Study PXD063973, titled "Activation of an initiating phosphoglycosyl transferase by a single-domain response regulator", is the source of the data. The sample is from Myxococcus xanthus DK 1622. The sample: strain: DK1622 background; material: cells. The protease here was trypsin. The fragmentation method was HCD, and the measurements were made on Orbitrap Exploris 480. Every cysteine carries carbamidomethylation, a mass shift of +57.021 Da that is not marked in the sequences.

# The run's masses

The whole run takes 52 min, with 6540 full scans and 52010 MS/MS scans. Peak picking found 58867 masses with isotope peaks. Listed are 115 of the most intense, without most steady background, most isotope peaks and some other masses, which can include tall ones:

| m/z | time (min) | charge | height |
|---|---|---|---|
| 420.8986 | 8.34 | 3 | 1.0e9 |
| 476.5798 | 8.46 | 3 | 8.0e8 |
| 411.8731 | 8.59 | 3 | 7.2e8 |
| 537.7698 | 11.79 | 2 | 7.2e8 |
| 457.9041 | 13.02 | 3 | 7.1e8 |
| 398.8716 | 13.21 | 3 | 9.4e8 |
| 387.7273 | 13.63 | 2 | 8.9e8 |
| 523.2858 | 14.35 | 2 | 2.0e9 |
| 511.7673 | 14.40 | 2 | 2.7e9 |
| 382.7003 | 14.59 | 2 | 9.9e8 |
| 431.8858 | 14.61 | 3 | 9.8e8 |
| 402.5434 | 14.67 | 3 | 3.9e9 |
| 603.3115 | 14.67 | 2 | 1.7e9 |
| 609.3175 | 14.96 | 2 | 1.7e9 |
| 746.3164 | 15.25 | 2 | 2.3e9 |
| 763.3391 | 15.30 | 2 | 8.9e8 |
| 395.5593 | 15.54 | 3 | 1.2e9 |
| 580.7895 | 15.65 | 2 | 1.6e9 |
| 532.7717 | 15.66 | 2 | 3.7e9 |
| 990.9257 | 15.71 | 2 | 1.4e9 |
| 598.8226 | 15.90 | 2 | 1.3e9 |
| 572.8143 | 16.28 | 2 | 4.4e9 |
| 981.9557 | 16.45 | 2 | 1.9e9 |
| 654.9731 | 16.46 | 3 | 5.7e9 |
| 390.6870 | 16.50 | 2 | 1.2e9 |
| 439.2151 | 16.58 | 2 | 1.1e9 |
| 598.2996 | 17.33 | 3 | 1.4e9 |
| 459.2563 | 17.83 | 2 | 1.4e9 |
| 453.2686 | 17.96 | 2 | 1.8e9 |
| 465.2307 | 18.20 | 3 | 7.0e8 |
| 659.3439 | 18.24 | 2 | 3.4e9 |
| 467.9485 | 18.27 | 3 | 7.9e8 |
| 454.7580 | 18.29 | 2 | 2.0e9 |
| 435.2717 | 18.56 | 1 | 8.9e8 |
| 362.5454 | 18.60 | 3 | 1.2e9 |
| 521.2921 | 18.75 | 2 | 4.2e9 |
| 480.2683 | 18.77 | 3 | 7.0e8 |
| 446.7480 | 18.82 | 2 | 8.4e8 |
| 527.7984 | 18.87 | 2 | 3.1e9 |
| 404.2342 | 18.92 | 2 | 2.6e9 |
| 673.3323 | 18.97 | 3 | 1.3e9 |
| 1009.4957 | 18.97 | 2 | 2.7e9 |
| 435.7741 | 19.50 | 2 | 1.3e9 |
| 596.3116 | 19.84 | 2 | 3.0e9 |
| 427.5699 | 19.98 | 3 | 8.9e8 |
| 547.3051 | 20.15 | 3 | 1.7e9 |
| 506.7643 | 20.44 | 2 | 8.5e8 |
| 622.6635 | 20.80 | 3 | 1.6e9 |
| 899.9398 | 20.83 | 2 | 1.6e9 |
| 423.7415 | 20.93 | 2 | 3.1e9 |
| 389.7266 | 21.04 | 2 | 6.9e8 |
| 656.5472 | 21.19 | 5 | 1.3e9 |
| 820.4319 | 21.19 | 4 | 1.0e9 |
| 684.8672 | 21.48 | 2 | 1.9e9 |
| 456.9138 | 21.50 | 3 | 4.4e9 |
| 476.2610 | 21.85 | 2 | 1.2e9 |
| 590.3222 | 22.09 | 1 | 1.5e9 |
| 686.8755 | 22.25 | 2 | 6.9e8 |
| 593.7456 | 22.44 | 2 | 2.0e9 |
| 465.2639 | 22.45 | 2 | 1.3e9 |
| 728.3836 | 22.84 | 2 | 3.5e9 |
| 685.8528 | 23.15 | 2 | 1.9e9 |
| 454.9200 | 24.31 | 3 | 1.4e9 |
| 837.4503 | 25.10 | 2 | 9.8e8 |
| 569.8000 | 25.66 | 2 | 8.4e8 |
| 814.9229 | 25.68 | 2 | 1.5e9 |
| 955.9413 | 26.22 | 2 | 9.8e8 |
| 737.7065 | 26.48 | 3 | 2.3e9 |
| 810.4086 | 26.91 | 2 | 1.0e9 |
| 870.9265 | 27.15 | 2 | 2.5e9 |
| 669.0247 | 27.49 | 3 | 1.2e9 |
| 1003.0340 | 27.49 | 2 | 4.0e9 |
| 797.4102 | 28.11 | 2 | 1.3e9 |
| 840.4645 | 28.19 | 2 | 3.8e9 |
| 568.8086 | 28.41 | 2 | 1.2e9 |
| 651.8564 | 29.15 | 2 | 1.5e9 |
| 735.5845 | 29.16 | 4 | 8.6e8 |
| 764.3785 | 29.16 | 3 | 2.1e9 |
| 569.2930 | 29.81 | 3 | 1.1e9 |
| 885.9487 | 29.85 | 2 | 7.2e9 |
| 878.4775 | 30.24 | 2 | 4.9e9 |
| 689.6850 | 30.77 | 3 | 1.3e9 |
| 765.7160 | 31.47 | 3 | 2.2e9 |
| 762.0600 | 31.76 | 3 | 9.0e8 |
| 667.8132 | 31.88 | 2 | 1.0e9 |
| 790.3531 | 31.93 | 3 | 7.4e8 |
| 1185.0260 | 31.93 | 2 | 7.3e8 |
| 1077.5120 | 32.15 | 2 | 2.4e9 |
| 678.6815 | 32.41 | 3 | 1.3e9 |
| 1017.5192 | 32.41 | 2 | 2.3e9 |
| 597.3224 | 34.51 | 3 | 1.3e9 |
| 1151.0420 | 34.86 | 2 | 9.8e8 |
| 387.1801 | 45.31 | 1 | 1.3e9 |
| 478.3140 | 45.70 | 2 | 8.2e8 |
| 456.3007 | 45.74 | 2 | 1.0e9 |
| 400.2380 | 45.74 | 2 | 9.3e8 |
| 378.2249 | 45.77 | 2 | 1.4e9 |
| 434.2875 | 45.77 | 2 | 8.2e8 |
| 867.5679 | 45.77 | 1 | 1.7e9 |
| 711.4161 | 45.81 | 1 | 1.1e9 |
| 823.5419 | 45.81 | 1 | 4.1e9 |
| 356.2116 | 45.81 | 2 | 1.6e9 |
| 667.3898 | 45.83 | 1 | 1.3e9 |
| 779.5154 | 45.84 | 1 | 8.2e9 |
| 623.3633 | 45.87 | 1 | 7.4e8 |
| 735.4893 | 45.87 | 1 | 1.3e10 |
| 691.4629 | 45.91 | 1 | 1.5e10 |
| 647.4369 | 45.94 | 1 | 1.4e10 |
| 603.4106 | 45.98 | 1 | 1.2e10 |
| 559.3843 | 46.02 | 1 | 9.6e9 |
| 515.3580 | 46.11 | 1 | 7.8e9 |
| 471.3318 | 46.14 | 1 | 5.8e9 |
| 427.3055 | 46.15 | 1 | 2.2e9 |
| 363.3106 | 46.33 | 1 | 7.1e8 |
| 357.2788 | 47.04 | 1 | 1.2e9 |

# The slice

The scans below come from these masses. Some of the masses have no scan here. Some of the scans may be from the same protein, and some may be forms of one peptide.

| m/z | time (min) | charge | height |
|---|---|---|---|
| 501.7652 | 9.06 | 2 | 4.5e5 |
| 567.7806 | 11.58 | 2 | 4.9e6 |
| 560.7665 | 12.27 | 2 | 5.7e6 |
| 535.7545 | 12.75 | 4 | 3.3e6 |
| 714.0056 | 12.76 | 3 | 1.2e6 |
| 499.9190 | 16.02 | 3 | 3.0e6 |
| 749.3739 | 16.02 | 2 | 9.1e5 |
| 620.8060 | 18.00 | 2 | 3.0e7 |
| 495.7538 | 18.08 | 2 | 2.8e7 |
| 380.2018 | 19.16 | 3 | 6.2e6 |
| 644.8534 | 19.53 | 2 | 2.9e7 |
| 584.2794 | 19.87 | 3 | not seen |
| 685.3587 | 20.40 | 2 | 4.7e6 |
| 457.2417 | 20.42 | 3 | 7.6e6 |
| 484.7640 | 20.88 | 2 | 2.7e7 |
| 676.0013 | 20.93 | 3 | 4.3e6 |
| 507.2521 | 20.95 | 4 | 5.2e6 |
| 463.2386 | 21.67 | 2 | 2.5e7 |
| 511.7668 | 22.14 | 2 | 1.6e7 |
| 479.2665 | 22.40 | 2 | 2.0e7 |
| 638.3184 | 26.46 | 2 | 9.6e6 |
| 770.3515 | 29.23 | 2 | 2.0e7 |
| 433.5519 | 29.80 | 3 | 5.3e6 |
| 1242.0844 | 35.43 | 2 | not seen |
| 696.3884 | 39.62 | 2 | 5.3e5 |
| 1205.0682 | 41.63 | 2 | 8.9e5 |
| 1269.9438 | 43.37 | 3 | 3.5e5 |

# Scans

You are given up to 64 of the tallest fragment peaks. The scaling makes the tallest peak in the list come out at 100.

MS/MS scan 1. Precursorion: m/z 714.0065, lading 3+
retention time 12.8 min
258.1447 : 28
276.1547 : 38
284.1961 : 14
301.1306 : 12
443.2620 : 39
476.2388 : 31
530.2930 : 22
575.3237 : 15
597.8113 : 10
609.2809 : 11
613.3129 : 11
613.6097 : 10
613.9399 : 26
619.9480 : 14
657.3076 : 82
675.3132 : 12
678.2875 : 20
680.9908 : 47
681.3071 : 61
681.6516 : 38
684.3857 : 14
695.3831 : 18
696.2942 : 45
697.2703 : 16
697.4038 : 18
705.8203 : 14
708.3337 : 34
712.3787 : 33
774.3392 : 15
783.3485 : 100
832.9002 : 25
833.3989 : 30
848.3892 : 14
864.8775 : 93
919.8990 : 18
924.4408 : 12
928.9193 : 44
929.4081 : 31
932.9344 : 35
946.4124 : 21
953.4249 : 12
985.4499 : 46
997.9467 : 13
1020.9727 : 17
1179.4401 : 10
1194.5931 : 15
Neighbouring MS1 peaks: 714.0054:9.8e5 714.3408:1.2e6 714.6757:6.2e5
Candidates, best first:
#1 VALQYHPDRNPGNSDAEEK | very high, 98%
Protein: Chaperone protein DnaJ (dnaJ, Q1DEA7)
Labelled peaks: y2 +EK = 276.1547 | y4 +AE = 476.2388 | y6 +SD = 678.2875 | y9 +PGN = 946.4124 | y14^2 = 783.3485 | y15^2 +Y = 864.8775 | y16^2 +Q = 928.9193 | y17^2 +L = 985.4499 | y17^3 = 657.3076 | y18^2 +A = 1020.9727 | b3 +VAL = 284.1961 | b5 +QY = 575.3237 | b6 +H = 712.3787 | b8 +PD = 924.4408 | b10 +RN = 1194.5931 | b10^2 = 597.8113 | b15^2 = 832.9002 | b17^2 +AE = 932.9344 | y2-H2O = 258.1447 | y7-H2O = 774.3392 | y13-H2O^2 = 705.8203 | y16-H2O^2 = 919.8990 | a6 = 684.3857 | p-NH3^3 = 708.3337 | internal YH = 301.1306 | b15^2 iso1 = 833.3989

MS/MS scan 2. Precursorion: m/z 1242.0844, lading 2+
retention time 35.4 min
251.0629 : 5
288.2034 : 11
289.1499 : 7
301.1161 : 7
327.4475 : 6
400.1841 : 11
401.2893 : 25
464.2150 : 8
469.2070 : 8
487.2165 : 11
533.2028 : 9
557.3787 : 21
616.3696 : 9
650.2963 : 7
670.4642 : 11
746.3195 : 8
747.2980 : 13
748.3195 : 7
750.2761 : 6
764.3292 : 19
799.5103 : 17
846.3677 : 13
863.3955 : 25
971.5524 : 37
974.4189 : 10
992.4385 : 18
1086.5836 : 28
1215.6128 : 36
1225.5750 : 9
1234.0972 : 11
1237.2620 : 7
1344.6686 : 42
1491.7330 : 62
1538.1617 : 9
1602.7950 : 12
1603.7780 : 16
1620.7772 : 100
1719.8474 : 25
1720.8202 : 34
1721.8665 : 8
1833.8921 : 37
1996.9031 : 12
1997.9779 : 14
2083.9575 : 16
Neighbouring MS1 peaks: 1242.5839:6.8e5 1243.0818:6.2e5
Candidates, best first: no reliable match

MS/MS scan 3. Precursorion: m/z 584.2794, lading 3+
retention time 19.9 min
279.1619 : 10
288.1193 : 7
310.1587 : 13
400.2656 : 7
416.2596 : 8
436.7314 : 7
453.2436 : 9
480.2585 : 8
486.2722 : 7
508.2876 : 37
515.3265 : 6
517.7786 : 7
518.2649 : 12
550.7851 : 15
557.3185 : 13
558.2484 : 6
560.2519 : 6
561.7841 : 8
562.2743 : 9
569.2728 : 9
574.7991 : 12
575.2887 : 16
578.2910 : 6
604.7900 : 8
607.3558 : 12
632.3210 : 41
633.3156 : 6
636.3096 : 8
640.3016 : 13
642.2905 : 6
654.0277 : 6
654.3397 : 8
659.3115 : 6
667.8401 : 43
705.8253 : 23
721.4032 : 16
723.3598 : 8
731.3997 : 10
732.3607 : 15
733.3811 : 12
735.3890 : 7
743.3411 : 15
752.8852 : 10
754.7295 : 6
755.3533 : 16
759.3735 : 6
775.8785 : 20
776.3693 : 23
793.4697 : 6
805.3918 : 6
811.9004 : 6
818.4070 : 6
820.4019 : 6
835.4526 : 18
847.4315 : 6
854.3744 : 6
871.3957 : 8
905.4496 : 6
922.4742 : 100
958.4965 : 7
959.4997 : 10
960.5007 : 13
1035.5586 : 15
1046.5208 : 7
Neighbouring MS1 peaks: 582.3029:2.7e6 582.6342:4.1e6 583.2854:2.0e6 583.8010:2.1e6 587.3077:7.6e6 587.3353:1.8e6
Candidates, best first:
#1 EASEAYEVLSDPERR | very high, 99%
Protein: Chaperone protein DnaJ (dnaJ, Q1DEA7)
Labelled peaks: y4 = 557.3185 | y4^2 = 279.1619 | y6 +SD = 759.3735 | y7^2 +L = 436.7314 | y8^2 +V = 486.2722 | y9^2 +E = 550.7851 | y10^2 +Y = 632.3210 | y11^2 +A = 667.8401 | y12^2 +E = 732.3607 | y13^2 +S = 775.8785 | b3 +EAS = 288.1193 | y5-H2O = 654.3397 | y12-H2O^2 = 723.3598

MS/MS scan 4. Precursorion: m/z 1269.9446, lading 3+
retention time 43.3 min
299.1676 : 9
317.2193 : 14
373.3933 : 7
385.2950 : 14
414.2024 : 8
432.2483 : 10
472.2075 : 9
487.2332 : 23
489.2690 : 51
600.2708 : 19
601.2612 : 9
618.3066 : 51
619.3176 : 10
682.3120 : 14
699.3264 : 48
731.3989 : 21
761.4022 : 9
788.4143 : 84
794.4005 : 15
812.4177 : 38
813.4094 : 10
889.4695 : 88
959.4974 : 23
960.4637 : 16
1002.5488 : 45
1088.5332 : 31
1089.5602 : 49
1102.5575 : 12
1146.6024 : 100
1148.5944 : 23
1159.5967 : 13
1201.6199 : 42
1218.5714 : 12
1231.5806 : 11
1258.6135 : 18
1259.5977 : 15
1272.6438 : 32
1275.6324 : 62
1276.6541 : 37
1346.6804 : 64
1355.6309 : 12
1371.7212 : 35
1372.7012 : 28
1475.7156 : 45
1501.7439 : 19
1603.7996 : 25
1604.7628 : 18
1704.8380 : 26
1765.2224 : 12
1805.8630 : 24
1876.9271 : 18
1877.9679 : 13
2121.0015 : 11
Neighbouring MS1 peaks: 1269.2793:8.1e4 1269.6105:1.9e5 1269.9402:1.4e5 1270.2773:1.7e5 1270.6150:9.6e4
Candidates, best first:
#1 GLDDAQVLFELAVEANDEATTQEAEGSLTGLEGDVAK picked at isotope +2 | high, 95%
Protein: Peptide chain release factor 2 (prfB, Q1D377)
Labelled peaks: y3 +VAK = 317.2193 | y4 +D = 432.2483 | y5 +G = 489.2690 | y6 +E = 618.3066 | y7 +L = 731.3989 | y8 +G = 788.4143 | y9 +T = 889.4695 | y10 +L = 1002.5488 | y11 +S = 1089.5602 | y12 +G = 1146.6024 | y13 +E = 1275.6324 | y14 +A = 1346.6804 | y15 +E = 1475.7156 | y16 +Q = 1603.7996 | y17 +T = 1704.8380 | y18 +T = 1805.8630 | y19 +A = 1876.9271 | y21 +DE = 2121.0015 | b5 = 472.2075 | b6 +Q = 600.2708 | b7 +V = 699.3264 | b8 +L = 812.4177 | b9 +F = 959.4974 | b10 +E = 1088.5332 | b11 +L = 1201.6199 | b12 +A = 1272.6438 | b13 +V = 1371.7212 | y13-NH3 = 1258.6135 | b7-NH3 = 682.3120 | b8-H2O = 794.4005 | internal DAQV = 414.2024

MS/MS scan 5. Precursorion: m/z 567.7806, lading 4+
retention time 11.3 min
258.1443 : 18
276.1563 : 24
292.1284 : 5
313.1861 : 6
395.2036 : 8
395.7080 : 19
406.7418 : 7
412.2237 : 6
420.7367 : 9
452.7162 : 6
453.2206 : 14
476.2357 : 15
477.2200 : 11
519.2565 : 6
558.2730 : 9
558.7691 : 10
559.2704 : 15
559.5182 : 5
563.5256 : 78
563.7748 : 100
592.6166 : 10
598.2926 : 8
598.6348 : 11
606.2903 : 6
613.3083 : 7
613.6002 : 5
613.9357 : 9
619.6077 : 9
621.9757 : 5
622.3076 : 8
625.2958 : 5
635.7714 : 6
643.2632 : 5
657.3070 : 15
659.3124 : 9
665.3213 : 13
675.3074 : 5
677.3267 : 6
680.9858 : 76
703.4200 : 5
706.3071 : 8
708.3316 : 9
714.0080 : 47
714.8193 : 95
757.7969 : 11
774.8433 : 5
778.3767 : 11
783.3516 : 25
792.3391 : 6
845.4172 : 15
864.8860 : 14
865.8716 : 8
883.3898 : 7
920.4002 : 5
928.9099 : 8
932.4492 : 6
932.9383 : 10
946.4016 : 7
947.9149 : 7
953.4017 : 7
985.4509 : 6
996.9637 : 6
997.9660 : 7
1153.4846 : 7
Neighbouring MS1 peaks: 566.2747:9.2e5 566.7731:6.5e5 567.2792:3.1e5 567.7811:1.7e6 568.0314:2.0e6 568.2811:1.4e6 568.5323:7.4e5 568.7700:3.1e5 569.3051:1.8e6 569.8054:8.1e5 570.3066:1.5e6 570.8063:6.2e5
Compared with scan 1, this peptide measures about 128.10 Da heavier. The peaks in common include that scan's y2, y4, y9, y14^2, y15^2, y16^2, y17^2 and y17^3. Shifted by that mass, divided by the ion's charge: scan 1's b5 to 703.4200 (b6 here), b17^2 to 996.9637 (b18^2 here).
Candidates, best first:
#1 KVALQYHPDRNPGNSDAEEK | very high, 99%
Protein: Chaperone protein DnaJ (dnaJ, Q1DEA7)
Labelled peaks: y2 +EK = 276.1563 | y4 +AE = 476.2357 | y7 +NSD = 792.3391 | y9 +PG = 946.4016 | y13^2 = 714.8193 | y14^2 +H = 783.3516 | y15^2 +Y = 864.8860 | y16^2 +Q = 928.9099 | y16^3 = 619.6077 | y17^2 +L = 985.4509 | y17^3 = 657.3070 | y18^3 +A = 680.9858 | y19^3 +V = 714.0080 | b6 = 703.4200 | b7^2 +H = 420.7367 | b8^3 +P = 313.1861 | b16^3 = 598.2926 | b17^2 +A = 932.4492 | b17^3 = 621.9757 | b18^2 +E = 996.9637 | y2-H2O = 258.1443 | y13-NH3^2 = 706.3071 | y14-NH3^2 = 774.8433 | y16-NH3^2 = 920.4002 | b7-NH3^2 = 412.2237 | p-NH3^4 = 563.5256 | internal QY = 292.1284 | p-NH3^4 iso1 = 563.7748 | b17^3 iso1 = 622.3076

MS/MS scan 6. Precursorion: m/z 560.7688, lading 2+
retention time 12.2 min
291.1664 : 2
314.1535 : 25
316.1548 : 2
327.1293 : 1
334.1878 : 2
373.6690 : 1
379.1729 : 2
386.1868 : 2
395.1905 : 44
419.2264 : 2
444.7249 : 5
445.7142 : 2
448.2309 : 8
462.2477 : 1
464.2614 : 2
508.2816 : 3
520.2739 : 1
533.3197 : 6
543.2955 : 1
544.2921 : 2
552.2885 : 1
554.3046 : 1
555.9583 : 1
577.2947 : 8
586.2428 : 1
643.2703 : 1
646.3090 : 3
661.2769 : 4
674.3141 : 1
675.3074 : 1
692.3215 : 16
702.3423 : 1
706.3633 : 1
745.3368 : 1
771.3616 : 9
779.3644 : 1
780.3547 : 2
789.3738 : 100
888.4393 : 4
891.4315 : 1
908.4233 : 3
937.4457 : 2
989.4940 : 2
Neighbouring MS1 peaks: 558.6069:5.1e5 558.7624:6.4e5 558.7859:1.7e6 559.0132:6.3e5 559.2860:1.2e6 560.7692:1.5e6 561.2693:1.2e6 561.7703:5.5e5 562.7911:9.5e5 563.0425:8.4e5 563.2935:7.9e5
Candidates, best first:
#1 MTVPN(deam)GTQSGK | very high, 99%
Protein: Chaperone protein DnaJ (dnaJ, Q1DEA7)
Labelled peaks: y3 +SGK = 291.1664 | y4 +Q = 419.2264 | y5 +T = 520.2739 | y6 +G = 577.2947 | y7 +N(deam) = 692.3215 | y8 +P = 789.3738 | y8^2 = 395.1905 | y9 +V = 888.4393 | y9^2 = 444.7249 | y10 +T = 989.4940 | y7-H2O = 674.3141 | y8-H2O = 771.3616 | y8-H2O^2 = 386.1868 | b3-H2O = 314.1535 | internal PN(deam)GTQS = 586.2428

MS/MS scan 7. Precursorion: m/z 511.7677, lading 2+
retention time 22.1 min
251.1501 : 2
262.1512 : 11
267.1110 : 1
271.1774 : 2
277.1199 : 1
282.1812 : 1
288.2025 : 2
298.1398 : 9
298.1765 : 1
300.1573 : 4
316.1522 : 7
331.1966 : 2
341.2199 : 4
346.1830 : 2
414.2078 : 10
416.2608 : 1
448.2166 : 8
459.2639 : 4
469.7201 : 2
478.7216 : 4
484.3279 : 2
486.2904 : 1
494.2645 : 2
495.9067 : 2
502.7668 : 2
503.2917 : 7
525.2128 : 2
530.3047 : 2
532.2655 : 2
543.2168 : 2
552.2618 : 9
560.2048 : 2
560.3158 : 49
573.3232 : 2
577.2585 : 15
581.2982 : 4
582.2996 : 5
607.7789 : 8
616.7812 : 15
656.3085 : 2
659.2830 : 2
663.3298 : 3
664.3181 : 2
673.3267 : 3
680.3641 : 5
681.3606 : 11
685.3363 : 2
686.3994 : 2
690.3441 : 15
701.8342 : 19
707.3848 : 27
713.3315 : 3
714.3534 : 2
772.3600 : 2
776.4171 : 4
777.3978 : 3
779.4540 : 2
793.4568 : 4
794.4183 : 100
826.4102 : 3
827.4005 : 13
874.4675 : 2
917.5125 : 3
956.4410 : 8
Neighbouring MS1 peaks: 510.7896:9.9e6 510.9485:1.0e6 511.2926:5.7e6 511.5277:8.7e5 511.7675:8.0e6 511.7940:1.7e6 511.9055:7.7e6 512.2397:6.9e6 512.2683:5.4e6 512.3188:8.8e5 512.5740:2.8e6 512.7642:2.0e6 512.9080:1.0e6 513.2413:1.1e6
Candidates, best first:
#1 DISFGSQIR | very high, 99%
Protein: Peptide chain release factor 2 (prfB, Q1D377)
Labelled peaks: y2 +IR = 288.2025 | y3 +Q = 416.2608 | y4 +S = 503.2917 | y5 +G = 560.3158 | y6 +F = 707.3848 | y7 +S = 794.4183 | b3 +DIS = 316.1522 | y2-NH3 = 271.1774 | y6-NH3 = 690.3441 | y7-H2O = 776.4171 | y7-NH3 = 777.3978 | b3-H2O = 298.1398 | p-H2O^2 = 502.7668
Likely co-fragmented peptide: MGIEFEHIEGESR [z=3] - y2 = 262.1512 | y4 = 448.2166 | y5 = 577.2585 | y7 = 827.4005 | y8 = 956.4410

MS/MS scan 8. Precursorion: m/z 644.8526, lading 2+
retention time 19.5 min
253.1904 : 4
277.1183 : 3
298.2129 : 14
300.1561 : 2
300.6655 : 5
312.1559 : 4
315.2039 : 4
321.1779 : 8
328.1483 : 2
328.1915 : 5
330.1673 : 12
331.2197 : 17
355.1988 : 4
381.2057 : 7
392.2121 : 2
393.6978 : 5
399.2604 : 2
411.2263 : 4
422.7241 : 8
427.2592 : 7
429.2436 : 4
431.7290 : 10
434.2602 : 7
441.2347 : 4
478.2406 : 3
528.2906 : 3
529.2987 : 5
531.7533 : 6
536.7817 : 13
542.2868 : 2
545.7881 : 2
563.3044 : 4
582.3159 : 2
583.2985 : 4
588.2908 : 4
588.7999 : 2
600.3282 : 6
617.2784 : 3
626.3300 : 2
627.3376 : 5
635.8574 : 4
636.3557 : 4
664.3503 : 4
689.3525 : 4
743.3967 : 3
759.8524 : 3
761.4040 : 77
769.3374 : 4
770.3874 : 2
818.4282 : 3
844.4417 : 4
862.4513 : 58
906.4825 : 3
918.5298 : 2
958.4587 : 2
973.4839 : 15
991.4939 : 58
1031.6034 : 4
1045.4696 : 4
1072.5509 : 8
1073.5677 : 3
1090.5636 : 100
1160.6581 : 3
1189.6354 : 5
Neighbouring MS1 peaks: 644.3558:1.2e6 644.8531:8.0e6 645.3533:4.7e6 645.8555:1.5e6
Candidates, best first:
#1 VVVETPTELSSK | very high, 99%
Protein: Chaperone protein DnaJ (dnaJ, Q1DEA7)
Labelled peaks: y3 +SSK = 321.1779 | y4 +L = 434.2602 | y5 +E = 563.3044 | y6 +T = 664.3503 | y7 +P = 761.4040 | y7^2 = 381.2057 | y8 +T = 862.4513 | y8^2 = 431.7290 | y9 +E = 991.4939 | y10 +V = 1090.5636 | y10^2 = 545.7881 | y11 +V = 1189.6354 | b3 +VVV = 298.2129 | b4 +E = 427.2592 | y7-H2O = 743.3967 | y8-H2O = 844.4417 | y8-H2O^2 = 422.7241 | y9-H2O = 973.4839 | y10-H2O = 1072.5509 | y10-H2O^2 = 536.7817 | a4 = 399.2604 | internal TPT = 300.1561 | internal VET-H2O = 312.1559 | internal ETP = 328.1483 | internal VET = 330.1673 | internal PTEL = 441.2347

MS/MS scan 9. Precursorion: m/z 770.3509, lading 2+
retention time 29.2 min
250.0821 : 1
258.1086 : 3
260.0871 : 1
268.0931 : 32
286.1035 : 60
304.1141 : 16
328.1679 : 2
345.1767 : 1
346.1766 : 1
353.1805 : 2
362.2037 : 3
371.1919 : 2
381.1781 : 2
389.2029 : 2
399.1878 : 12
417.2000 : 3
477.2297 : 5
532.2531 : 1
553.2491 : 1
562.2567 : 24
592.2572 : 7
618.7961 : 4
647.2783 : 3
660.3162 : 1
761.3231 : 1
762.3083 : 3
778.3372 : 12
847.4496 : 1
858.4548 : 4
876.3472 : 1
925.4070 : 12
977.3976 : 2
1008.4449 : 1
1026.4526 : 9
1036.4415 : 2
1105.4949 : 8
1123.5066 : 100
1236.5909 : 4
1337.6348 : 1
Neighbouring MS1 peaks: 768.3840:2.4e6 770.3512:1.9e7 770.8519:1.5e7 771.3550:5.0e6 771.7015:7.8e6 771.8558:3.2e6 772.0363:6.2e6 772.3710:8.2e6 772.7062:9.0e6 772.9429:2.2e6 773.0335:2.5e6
Candidates, best first:
#1 DSTLPTFWDDNTK | very high, 99%
Protein: Peptide chain release factor 2 (prfB, Q1D377)
Labelled peaks: y3 +NTK = 362.2037 | y4 +D = 477.2297 | y5 +D = 592.2572 | y6 +W = 778.3372 | y7 +F = 925.4070 | y8 +T = 1026.4526 | y9 +P = 1123.5066 | y9^2 = 562.2567 | y10 +L = 1236.5909 | y10^2 = 618.7961 | y11 +T = 1337.6348 | b3 +DST = 304.1141 | b4 +L = 417.2000 | y3-NH3 = 345.1767 | y8-H2O = 1008.4449 | y9-H2O = 1105.4949 | y9-H2O^2 = 553.2491 | y11-H2O^2 = 660.3162 | b3-H2O = 286.1035 | b4-H2O = 399.1878 | a4 = 389.2029 | internal PTF-H2O = 328.1679 | internal PTF = 346.1766 | internal PTFW = 532.2531 | internal PTFWD = 647.2783 | internal PTFWDD = 762.3083

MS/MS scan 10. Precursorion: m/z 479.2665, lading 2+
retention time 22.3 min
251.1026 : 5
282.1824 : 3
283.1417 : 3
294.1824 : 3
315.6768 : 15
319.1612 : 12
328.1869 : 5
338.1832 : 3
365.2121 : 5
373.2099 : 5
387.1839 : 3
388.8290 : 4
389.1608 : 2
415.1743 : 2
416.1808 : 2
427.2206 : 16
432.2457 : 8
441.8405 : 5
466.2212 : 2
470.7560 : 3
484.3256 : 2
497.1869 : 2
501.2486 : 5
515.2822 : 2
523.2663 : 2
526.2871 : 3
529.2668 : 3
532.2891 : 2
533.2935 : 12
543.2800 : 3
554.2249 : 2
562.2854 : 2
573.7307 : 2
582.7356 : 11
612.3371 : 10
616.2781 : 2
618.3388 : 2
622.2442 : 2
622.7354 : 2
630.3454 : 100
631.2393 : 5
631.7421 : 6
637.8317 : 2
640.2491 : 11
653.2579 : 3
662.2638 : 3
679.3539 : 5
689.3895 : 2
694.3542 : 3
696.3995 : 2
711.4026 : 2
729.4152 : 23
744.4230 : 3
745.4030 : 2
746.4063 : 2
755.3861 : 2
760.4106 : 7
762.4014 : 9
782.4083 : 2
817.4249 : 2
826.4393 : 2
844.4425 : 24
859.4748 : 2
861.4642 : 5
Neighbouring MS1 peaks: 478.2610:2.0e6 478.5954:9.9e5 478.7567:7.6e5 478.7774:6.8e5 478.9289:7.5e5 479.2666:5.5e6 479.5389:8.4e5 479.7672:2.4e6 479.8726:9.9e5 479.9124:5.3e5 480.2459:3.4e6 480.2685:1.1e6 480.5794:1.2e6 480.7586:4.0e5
Candidates, best first:
#1 IDVPTLDGK | very high, 99%
Protein: Chaperone protein DnaJ (dnaJ, Q1DEA7)
Labelled peaks: y3 +DGK = 319.1612 | y4 +L = 432.2457 | y5 +T = 533.2935 | y6 +P = 630.3454 | y6^2 = 315.6768 | y7 +V = 729.4152 | y7^2 = 365.2121 | y8 +D = 844.4425 | b3 +IDV = 328.1869 | b5 +PT = 526.2871 | y5-H2O = 515.2822 | y6-H2O = 612.3371 | y7-H2O = 711.4026 | y8-H2O = 826.4393 | p-NH3^2 = 470.7560 | internal PTLD = 427.2206

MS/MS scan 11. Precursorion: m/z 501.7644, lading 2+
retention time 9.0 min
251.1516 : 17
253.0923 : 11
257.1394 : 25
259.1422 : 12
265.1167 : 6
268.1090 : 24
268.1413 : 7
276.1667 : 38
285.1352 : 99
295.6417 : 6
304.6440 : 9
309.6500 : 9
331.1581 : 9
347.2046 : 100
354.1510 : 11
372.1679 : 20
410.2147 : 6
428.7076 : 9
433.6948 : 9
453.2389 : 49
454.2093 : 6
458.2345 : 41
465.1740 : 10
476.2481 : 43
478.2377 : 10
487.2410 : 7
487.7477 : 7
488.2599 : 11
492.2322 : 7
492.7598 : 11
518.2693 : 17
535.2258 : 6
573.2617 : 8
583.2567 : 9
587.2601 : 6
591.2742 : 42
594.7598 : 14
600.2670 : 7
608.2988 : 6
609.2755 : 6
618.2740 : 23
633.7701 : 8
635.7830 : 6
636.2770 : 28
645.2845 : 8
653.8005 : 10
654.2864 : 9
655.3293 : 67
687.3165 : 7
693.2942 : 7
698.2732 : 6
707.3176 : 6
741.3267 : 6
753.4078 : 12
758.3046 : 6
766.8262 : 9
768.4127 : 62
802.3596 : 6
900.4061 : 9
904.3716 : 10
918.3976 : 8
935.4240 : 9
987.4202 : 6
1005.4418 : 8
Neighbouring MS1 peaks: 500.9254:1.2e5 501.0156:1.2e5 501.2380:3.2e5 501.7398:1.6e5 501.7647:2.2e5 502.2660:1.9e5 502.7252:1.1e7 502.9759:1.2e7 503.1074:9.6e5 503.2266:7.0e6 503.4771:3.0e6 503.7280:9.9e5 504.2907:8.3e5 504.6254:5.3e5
Candidates, best first:
#1 PHLHSQQR | very high, 98%
Protein: Chaperone protein DnaJ (dnaJ, Q1DEA7)
Labelled peaks: y4 = 518.2693 | y5 +H = 655.3293 | y6 +L = 768.4127 | y7^2 +H = 453.2389 | p-H2O^2 = 492.7598

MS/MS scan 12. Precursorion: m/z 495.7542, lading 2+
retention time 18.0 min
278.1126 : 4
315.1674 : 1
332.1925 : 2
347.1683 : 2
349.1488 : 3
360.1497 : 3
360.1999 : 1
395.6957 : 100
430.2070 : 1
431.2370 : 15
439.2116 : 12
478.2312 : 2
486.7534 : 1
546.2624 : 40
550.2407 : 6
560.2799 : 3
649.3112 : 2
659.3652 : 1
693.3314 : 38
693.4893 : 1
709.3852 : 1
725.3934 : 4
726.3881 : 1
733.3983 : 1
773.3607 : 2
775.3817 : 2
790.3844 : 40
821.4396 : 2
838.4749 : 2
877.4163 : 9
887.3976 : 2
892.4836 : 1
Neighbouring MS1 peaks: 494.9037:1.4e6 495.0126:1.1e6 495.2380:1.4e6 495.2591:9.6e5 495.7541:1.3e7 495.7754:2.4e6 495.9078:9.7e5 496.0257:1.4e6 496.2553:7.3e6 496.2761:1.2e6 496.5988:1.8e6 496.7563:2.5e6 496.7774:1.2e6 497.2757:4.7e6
Candidates, best first:
#1 ISPFDANAR | very high, 99%
Protein: Peptide chain release factor 2 (prfB, Q1D377)
Labelled peaks: y3 +NAR = 360.1999 | y4 +A = 431.2370 | y5 +D = 546.2624 | y6 +F = 693.3314 | y6^2 = 347.1683 | y7 +P = 790.3844 | y7^2 = 395.6957 | y8 +S = 877.4163 | y8^2 = 439.2116 | y7-NH3 = 773.3607 | y8-H2O^2 = 430.2070 | p-H2O^2 = 486.7534

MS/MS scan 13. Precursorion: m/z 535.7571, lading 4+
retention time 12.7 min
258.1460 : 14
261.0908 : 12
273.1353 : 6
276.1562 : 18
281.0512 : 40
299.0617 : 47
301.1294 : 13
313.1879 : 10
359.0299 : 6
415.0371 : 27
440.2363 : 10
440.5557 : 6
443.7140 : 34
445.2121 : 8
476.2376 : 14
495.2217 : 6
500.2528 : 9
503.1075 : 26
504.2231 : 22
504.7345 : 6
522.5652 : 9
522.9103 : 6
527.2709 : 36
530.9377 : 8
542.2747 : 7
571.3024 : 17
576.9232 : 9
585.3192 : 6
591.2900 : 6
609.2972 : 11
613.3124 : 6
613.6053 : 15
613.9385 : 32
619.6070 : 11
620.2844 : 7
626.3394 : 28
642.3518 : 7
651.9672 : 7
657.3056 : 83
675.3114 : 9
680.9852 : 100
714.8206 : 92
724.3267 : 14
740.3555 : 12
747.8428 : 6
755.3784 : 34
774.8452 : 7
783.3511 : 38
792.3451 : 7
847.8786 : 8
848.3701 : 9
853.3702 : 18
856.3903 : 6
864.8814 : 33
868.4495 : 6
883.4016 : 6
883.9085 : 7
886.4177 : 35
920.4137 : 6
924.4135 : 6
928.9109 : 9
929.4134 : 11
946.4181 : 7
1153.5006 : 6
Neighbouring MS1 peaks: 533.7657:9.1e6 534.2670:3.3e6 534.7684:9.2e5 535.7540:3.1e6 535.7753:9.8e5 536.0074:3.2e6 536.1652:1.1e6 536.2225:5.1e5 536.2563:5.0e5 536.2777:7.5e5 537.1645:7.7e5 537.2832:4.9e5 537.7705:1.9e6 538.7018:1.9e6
The same neutral mass as scan 1, at another charge and at about the same time. Recurring here: that scan's y2, y4, y9, y14^2, y15^2, y16^2 and y17^3.
Candidates, best first:
#1 VALQYHPDRNPGNSDAEEK | very high, 99%
Protein: Chaperone protein DnaJ (dnaJ, Q1DEA7)
Labelled peaks: y2 +EK = 276.1562 | y4 +AE = 476.2376 | y7 +NSD = 792.3451 | y9 +PG = 946.4181 | y13^2 = 714.8206 | y14^2 +H = 783.3511 | y14^3 = 522.5652 | y15^2 +Y = 864.8814 | y15^3 = 576.9232 | y16^2 +Q = 928.9109 | y16^3 = 619.6070 | y17^3 +L = 657.3056 | y18^3 +A = 680.9852 | y2-H2O = 258.1460 | y14-NH3^2 = 774.8452 | b17-NH3^2 = 924.4135 | internal YH-CO = 273.1353 | internal YH = 301.1294 | internal ALQ = 313.1879 | internal LQYH = 542.2747 | y16^2 iso1 = 929.4134
Likely co-fragmented peptide: ALMEVSGHAR [z=2] - y4 = 440.2363 | b4 = 445.2121 | y5 = 527.2709 | y6 = 626.3394 | y7 = 755.3784 | y8 = 886.4177

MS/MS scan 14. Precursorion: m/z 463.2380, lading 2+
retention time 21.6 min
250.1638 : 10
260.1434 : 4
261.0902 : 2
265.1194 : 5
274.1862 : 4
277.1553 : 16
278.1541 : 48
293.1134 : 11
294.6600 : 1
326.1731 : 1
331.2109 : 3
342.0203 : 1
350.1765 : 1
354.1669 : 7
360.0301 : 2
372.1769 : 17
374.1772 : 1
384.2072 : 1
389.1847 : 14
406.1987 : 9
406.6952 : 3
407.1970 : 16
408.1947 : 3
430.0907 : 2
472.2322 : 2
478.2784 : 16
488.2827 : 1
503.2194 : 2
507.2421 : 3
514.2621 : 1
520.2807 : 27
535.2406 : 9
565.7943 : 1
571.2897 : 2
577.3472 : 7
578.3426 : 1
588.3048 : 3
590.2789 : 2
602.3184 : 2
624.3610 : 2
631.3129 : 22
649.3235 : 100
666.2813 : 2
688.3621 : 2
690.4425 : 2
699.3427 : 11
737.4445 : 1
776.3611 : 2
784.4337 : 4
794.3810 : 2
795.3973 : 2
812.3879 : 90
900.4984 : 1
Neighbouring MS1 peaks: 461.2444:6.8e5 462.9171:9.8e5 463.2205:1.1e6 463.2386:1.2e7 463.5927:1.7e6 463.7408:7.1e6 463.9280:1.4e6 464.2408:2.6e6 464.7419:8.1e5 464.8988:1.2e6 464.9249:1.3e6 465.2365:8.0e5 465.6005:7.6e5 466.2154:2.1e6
Candidates, best first:
#1 LYELEMK | very high, 99%
Protein: Peptide chain release factor 2 (prfB, Q1D377)
Labelled peaks: y2 +MK = 278.1541 | y3 +E = 407.1970 | y4 +L = 520.2807 | y5 +E = 649.3235 | y6 +Y = 812.3879 | y6^2 = 406.6952 | b2 +LY = 277.1553 | b3 +E = 406.1987 | y2-H2O = 260.1434 | y3-H2O = 389.1847 | y5-H2O = 631.3129 | y6-H2O = 794.3810 | internal EM = 261.0902 | internal YE-CO = 265.1194 | internal YE = 293.1134 | internal ELE-H2O = 354.1669 | internal ELE = 372.1769 | internal LEM = 374.1772 | internal ELEM = 503.2194 | internal YELE = 535.2406

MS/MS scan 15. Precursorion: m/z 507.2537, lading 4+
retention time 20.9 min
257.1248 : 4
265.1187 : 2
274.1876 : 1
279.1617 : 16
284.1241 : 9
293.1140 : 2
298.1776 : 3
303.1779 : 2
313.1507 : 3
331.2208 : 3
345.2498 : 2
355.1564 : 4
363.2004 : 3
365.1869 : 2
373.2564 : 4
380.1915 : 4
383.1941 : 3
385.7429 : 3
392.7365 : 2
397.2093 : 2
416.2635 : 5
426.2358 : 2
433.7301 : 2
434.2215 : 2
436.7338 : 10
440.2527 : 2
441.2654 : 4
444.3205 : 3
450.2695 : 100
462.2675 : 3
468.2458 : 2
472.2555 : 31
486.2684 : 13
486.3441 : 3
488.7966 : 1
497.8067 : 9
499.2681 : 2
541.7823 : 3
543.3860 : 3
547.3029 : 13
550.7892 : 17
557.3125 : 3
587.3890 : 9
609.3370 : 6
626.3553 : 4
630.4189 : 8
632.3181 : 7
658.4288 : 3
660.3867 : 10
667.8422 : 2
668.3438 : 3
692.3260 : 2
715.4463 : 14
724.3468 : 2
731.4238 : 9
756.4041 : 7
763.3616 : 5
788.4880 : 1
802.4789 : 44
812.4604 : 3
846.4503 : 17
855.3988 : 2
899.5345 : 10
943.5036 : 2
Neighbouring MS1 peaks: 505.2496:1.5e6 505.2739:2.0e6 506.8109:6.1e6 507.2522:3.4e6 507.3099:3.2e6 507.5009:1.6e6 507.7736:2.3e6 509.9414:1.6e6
Compared with scan 3, the neutral mass is about 275.17 Da heavier. Recurring here: scan 3's y4, y4^2, y7^2, y8^2, y9^2, y10^2 and y11^2.
Candidates, best first:
#1 FKEASEAYEVLSDPERR | very high, 99%
Protein: Chaperone protein DnaJ (dnaJ, Q1DEA7)
Labelled peaks: y2 +RR = 331.2208 | y4 +PE = 557.3125 | y4^2 = 279.1617 | y6^2 +SD = 380.1915 | y7^2 +L = 436.7338 | y8^2 +V = 486.2684 | y9^2 +E = 550.7892 | y10^2 +Y = 632.3181 | y11^2 +A = 667.8422 | b6 = 692.3260 | b7 +A = 763.3616 | y9-H2O^2 = 541.7823 | y11^2 iso1 = 668.3438
Likely co-fragmented peptide: LPSGATIVVR [z=2] - y2 = 274.1876 | b3 = 298.1776 | y3 = 373.2564 | b5 = 426.2358 | y4 = 486.3441 | y5 = 587.3890 | y6 = 658.4288 | y7 = 715.4463 | y8 = 802.4789 | y9 = 899.5345

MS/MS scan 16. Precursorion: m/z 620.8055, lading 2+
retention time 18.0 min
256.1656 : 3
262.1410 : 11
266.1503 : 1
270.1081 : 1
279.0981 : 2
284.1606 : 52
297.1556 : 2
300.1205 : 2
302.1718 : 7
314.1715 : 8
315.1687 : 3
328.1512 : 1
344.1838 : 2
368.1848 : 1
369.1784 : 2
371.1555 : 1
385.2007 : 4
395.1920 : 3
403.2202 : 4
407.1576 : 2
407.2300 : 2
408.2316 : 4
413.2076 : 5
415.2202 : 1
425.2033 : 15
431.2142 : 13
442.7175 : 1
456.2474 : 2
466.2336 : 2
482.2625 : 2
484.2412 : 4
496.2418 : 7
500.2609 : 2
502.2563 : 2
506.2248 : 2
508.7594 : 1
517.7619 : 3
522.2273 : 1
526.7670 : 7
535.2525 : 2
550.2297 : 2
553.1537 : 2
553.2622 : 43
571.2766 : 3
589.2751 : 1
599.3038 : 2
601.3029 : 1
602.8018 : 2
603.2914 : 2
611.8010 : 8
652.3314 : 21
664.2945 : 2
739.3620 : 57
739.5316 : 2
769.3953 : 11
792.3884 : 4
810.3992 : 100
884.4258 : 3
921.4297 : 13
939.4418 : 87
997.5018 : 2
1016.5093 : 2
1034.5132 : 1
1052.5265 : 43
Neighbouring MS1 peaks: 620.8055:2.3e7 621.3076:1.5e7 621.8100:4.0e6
Candidates, best first:
#1 STLEASVGAYDK | very high, 99%
Protein: Peptide chain release factor 2 (prfB, Q1D377)
Labelled peaks: y2 +DK = 262.1410 | y3 +Y = 425.2033 | y4 +A = 496.2418 | y5 +G = 553.2622 | y6 +V = 652.3314 | y7 +S = 739.3620 | y8 +A = 810.3992 | y9 +E = 939.4418 | y10 +L = 1052.5265 | y10^2 = 526.7670 | b3 +STL = 302.1718 | b4 +E = 431.2142 | b5 +A = 502.2563 | y5-H2O = 535.2525 | y8-H2O = 792.3884 | y9-H2O = 921.4297 | y10-H2O = 1034.5132 | y10-H2O^2 = 517.7619 | b3-H2O = 284.1606 | b4-H2O = 413.2076 | b5-H2O = 484.2412 | b6-H2O = 571.2766 | a4 = 403.2202 | p-H2O^2 = 611.8010 | internal YD = 279.0981 | internal LEA = 314.1715 | internal ASVG = 315.1687 | internal TLE = 344.1838 | internal GAYD = 407.1576 | internal TLEA = 415.2202
Likely co-fragmented peptide: ELLDPATNPNR [z=2] - y4 = 500.2609 | y5 = 601.3029 | y7 = 769.3953 | y8 = 884.4258 | y9 = 997.5018

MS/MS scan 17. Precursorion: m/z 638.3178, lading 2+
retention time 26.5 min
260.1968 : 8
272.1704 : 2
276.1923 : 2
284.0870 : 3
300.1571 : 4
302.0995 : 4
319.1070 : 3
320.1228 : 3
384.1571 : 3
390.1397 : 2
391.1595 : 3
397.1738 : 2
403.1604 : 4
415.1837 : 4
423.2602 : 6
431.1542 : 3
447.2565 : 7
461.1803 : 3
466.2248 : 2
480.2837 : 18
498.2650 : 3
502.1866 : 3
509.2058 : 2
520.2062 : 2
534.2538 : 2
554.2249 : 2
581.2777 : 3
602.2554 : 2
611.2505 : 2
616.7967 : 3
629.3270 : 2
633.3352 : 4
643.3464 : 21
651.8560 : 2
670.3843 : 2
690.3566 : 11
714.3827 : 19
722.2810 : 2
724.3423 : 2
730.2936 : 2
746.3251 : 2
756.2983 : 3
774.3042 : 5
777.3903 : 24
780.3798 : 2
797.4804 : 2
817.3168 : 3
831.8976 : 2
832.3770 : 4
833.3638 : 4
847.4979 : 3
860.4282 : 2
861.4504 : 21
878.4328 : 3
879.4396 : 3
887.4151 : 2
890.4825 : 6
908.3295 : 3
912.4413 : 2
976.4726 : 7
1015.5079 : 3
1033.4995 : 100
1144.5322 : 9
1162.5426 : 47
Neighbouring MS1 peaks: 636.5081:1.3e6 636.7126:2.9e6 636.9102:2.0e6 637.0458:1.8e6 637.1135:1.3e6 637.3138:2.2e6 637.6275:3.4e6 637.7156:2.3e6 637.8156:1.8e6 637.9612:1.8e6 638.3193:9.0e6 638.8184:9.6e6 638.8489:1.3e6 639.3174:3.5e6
Candidates, best first:
#1 IEGDFAYGYLK | very high, 99%
Protein: Peptide chain release factor 2 (prfB, Q1D377)
Labelled peaks: y2 +LK = 260.1968 | y3 +Y = 423.2602 | y4 +G = 480.2837 | y5 +Y = 643.3464 | y6 +A = 714.3827 | y7 +F = 861.4504 | y8 +D = 976.4726 | y9 +G = 1033.4995 | y10 +E = 1162.5426 | b3 +IEG = 300.1571 | b4 +D = 415.1837 | y10-H2O = 1144.5322 | b4-H2O = 397.1738 | internal EGD-H2O = 284.0870 | internal EGD = 302.0995 | internal GDF = 320.1228 | internal YGY = 384.1571 | internal GDFA = 391.1595

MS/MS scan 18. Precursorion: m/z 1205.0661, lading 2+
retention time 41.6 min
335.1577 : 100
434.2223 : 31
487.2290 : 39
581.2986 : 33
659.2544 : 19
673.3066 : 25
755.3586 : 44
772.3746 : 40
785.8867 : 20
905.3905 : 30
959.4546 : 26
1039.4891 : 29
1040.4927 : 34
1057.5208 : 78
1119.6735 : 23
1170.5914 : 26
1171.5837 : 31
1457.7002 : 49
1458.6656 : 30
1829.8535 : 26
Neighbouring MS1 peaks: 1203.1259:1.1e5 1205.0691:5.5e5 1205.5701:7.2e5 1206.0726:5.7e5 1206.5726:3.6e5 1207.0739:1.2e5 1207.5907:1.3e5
Candidates, best first:
#1 TGIETGNVDAVLDGDLEEFVTSQ | high, 90%
Protein: Peptide chain release factor 2 (prfB, Q1D377)
Labelled peaks: y3 +TSQ = 335.1577 | y4 +V = 434.2223 | y5 +F = 581.2986 | b7 = 673.3066 | b8 +V = 772.3746 | b11 +DAV = 1057.5208 | b12 +L = 1170.5914 | b15 +DGD = 1457.7002 | b8-NH3 = 755.3586 | b11-H2O = 1039.4891 | b11-NH3 = 1040.4927

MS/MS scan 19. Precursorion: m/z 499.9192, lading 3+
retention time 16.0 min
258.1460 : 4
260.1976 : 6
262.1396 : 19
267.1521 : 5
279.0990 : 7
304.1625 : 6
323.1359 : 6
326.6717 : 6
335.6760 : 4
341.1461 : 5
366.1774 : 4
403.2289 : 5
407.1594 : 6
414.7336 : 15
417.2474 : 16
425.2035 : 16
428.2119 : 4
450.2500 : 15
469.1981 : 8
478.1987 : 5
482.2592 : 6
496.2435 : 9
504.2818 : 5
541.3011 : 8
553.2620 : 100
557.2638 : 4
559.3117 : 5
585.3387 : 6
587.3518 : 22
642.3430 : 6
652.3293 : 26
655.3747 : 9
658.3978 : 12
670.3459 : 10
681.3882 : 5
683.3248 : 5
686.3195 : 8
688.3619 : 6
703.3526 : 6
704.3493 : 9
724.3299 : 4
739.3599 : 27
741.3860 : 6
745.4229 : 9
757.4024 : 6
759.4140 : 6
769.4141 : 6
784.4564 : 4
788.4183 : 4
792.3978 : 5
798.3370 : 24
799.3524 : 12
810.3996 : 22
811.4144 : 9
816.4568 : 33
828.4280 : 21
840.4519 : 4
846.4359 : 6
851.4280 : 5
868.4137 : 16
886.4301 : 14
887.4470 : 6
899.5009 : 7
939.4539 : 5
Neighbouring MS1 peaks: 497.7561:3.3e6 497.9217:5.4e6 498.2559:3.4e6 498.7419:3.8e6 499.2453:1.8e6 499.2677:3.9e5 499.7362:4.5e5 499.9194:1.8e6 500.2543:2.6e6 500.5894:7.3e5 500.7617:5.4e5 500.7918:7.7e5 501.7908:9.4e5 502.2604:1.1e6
Relative to scan 16, this peptide measures about 257.14 Da heavier. The peaks in common include that scan's y2, y3, y4, y5, y6, y7, y8 and y9. Shifted by that mass: that scan's b3 to 559.3117 (b5 here), b4 to 688.3619 (b6 here).
Candidates, best first:
#1 EKSTLEASVGAYDK | very high, 99%
Protein: Peptide chain release factor 2 (prfB, Q1D377)
Labelled peaks: y2 +DK = 262.1396 | y3 +Y = 425.2035 | y4 +A = 496.2435 | y5 +G = 553.2620 | y6 +V = 652.3293 | y6^2 = 326.6717 | y7 +S = 739.3599 | y8 +A = 810.3996 | y9 +E = 939.4539 | b2 +EK = 258.1460 | b5 +STL = 559.3117 | b6 +E = 688.3619 | b8 +AS = 846.4359 | y8-H2O = 792.3978 | b4-H2O = 428.2119 | b5-H2O = 541.3011 | b6-H2O = 670.3459 | b6-H2O^2 = 335.6760 | b7-H2O = 741.3860 | internal YD = 279.0990 | internal GAYD = 407.1594

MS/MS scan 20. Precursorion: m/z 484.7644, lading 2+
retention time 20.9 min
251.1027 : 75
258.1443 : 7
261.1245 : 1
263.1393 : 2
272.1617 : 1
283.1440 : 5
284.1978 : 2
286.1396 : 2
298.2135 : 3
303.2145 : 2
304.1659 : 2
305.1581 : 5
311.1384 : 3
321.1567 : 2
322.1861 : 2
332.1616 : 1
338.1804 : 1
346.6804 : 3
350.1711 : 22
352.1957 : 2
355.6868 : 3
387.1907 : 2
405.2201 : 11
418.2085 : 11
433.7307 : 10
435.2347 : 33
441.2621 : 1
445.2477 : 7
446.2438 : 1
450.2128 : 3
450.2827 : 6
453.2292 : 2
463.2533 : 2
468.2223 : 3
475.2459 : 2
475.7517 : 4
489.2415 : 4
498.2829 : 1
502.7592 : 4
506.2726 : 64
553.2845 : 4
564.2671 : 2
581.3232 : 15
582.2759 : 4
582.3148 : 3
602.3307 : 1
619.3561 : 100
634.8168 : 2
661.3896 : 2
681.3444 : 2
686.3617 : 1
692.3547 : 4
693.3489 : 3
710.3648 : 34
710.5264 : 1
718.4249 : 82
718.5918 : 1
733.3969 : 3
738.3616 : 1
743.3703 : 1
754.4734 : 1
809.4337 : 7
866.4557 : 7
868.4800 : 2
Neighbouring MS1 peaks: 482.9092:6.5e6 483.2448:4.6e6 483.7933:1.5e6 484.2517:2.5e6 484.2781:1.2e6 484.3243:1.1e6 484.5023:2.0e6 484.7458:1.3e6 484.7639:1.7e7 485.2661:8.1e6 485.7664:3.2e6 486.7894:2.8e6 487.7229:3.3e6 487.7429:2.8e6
Candidates, best first:
#1 SYVLAPYR | very high, 99%
Protein: Peptide chain release factor 2 (prfB, Q1D377)
Labelled peaks: y2 +YR = 338.1804 | y3 +P = 435.2347 | y4 +A = 506.2726 | y5 +L = 619.3561 | y6 +V = 718.4249 | b2 +SY = 251.1027 | b3 +V = 350.1711 | b4 +L = 463.2533 | y2-NH3 = 321.1567 | y3-NH3 = 418.2085 | y4-NH3 = 489.2415 | y5-NH3 = 602.3307 | b3-H2O = 332.1616 | b4-H2O = 445.2477 | internal PY = 261.1245 | internal YV = 263.1393 | internal VLA = 284.1978

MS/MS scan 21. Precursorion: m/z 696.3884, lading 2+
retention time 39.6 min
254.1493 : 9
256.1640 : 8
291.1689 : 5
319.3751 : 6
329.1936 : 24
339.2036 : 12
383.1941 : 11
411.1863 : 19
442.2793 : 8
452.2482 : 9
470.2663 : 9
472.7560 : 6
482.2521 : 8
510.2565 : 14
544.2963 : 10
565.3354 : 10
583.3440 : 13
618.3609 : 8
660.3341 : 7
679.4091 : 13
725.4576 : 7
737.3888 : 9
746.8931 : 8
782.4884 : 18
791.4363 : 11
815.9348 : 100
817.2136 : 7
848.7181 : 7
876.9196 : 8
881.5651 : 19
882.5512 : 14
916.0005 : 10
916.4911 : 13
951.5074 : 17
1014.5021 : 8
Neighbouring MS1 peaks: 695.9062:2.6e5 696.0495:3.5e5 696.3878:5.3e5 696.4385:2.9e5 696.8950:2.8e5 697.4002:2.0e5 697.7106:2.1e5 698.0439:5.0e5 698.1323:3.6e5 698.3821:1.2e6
Candidates, best first: no confident match

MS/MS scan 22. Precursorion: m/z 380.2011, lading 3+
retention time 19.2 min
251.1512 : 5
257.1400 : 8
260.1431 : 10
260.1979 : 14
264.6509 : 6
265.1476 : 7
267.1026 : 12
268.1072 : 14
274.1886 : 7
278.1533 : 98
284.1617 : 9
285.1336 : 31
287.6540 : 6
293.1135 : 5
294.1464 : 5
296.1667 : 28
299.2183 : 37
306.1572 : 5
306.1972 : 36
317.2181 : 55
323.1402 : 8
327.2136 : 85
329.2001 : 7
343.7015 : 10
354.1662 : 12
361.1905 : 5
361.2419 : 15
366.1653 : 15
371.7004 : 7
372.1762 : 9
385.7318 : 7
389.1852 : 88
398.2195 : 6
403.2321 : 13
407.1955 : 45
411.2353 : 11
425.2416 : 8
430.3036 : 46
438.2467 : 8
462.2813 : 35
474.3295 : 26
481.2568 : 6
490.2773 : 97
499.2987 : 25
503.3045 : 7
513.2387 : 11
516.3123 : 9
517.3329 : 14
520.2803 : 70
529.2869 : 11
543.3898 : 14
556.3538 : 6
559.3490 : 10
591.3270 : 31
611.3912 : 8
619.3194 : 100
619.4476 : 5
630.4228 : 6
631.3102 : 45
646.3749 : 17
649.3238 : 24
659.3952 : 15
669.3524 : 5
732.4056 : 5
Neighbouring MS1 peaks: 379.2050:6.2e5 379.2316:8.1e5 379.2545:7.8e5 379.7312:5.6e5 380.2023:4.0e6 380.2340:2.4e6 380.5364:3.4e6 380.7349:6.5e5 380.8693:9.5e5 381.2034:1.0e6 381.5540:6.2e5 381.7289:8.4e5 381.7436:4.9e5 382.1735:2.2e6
Against scan 14, this peptide measures about 213.12 Da heavier. Recurring here: that scan's y2, y3, y4 and y5. Shifted by that mass: that scan's b2 to 490.2773 (b4 here), b3 to 619.3194 (b5 here).
Candidates, best first:
#1 GRLYELEMK | very high, 98%
Protein: Peptide chain release factor 2 (prfB, Q1D377)
Labelled peaks: y2 +MK = 278.1533 | y3 +E = 407.1955 | y4 +L = 520.2803 | y5 +E = 649.3238 | b3 +GRL = 327.2136 | b4 +Y = 490.2773 | b5 +E = 619.3194 | b6 +L = 732.4056 | y2-H2O = 260.1431 | y3-H2O = 389.1852 | y5-H2O = 631.3102 | a3 = 299.2183 | a4 = 462.2813 | a5 = 591.3270 | internal YE = 293.1135 | internal ELE-H2O = 354.1662 | internal ELE = 372.1762

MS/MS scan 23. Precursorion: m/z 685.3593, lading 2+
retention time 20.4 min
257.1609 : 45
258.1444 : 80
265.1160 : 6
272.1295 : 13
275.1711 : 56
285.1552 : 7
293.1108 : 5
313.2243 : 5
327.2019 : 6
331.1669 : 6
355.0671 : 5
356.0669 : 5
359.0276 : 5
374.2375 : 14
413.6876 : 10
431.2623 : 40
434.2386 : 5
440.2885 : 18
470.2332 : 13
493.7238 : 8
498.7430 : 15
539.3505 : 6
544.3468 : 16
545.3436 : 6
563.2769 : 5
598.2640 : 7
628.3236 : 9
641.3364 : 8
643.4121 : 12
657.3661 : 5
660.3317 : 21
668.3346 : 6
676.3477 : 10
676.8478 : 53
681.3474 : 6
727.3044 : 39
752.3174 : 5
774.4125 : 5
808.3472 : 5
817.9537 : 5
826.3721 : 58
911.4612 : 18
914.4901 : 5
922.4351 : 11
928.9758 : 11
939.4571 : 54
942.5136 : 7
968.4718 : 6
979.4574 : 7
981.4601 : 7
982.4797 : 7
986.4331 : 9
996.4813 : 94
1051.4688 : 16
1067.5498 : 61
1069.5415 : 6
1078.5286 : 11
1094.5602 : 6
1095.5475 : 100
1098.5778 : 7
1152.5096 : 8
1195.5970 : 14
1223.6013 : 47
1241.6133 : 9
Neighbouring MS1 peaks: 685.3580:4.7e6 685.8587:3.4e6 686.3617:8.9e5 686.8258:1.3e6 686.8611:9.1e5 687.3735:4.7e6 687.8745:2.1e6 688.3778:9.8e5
Candidates, best first:
#1 RDYYEVLGVQK | very high, 99%
Protein: Chaperone protein DnaJ (dnaJ, Q1DEA7)
Labelled peaks: y2 +QK = 275.1711 | y3 +V = 374.2375 | y4 +G = 431.2623 | y5 +L = 544.3468 | y6 +V = 643.4121 | y9 +YYE = 1098.5778 | b4 = 598.2640 | b5 +E = 727.3044 | b6 +V = 826.3721 | b6^2 = 413.6876 | b7 +L = 939.4571 | b7^2 = 470.2332 | b8 +G = 996.4813 | b8^2 = 498.7430 | b9 +V = 1095.5475 | b10 +Q = 1223.6013 | y2-H2O = 257.1609 | y2-NH3 = 258.1444 | y10-H2O = 1195.5970 | b7-NH3 = 922.4351 | b8-NH3 = 979.4574 | b9-NH3 = 1078.5286 | a7 = 911.4612 | a9 = 1067.5498 | p-H2O^2 = 676.3477 | p-NH3^2 = 676.8478 | internal YE-CO = 265.1160 | internal GVQ = 285.1552 | internal YE = 293.1108

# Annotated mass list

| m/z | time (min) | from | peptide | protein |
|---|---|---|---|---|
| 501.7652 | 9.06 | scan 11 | PHLHSQQR | dnaJ |
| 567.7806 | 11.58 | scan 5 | KVALQYHPDRNPGNSDAEEK | dnaJ |
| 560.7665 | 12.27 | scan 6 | MTVPN(deam)GTQSGK | dnaJ |
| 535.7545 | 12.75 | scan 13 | VALQYHPDRNPGNSDAEEK | dnaJ |
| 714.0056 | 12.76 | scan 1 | VALQYHPDRNPGNSDAEEK | dnaJ |
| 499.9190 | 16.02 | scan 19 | EKSTLEASVGAYDK | prfB |
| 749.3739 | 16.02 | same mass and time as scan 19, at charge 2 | EKSTLEASVGAYDK | prfB |
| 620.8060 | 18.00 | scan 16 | STLEASVGAYDK | prfB |
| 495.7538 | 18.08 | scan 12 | ISPFDANAR | prfB |
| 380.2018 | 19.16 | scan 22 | GRLYELEMK | prfB |
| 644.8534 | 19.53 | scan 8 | VVVETPTELSSK | dnaJ |
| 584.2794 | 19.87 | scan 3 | EASEAYEVLSDPERR | dnaJ |
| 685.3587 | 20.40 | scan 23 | RDYYEVLGVQK | dnaJ |
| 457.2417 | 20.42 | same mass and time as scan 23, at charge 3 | RDYYEVLGVQK | dnaJ |
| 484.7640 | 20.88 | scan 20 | SYVLAPYR | prfB |
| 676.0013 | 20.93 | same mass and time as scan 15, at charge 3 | FKEASEAYEVLSDPERR | dnaJ |
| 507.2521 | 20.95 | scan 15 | FKEASEAYEVLSDPERR | dnaJ |
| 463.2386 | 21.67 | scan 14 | LYELEMK | prfB |
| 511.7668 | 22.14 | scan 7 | DISFGSQIR | prfB |
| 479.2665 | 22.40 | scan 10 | IDVPTLDGK | dnaJ |
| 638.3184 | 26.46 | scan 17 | IEGDFAYGYLK | prfB |
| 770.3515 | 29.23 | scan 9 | DSTLPTFWDDNTK | prfB |
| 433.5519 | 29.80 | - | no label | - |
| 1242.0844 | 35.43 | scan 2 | no label | - |
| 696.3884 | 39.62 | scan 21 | no label | - |
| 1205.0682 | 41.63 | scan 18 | TGIETGNVDAVLDGDLEEFVTSQ | prfB |
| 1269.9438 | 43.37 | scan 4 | GLDDAQVLFELAVEANDEATTQEAEGSLTGLEGDVAK picked at isotope +2 | prfB |

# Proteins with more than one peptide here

- Scans 1, 3, 5, 6, 8, 10, 11, 13, 15 and 23: 9 peptides of Chaperone protein DnaJ (dnaJ, Q1DEA7). These scans cover residues 9-19, 32-68, 287-295, 298-308, 318-325 and 332-343 of its 375 residues.
- Scans 4, 7, 9, 12, 14, 16, 17, 18, 19, 20 and 22: 11 peptides of Peptide chain release factor 2 (prfB, Q1D377). These scans cover residues 38-50, 57-70, 74-110, 181-191, 202-210, 291-299, 314-330 and 337-359 of its 373 residues.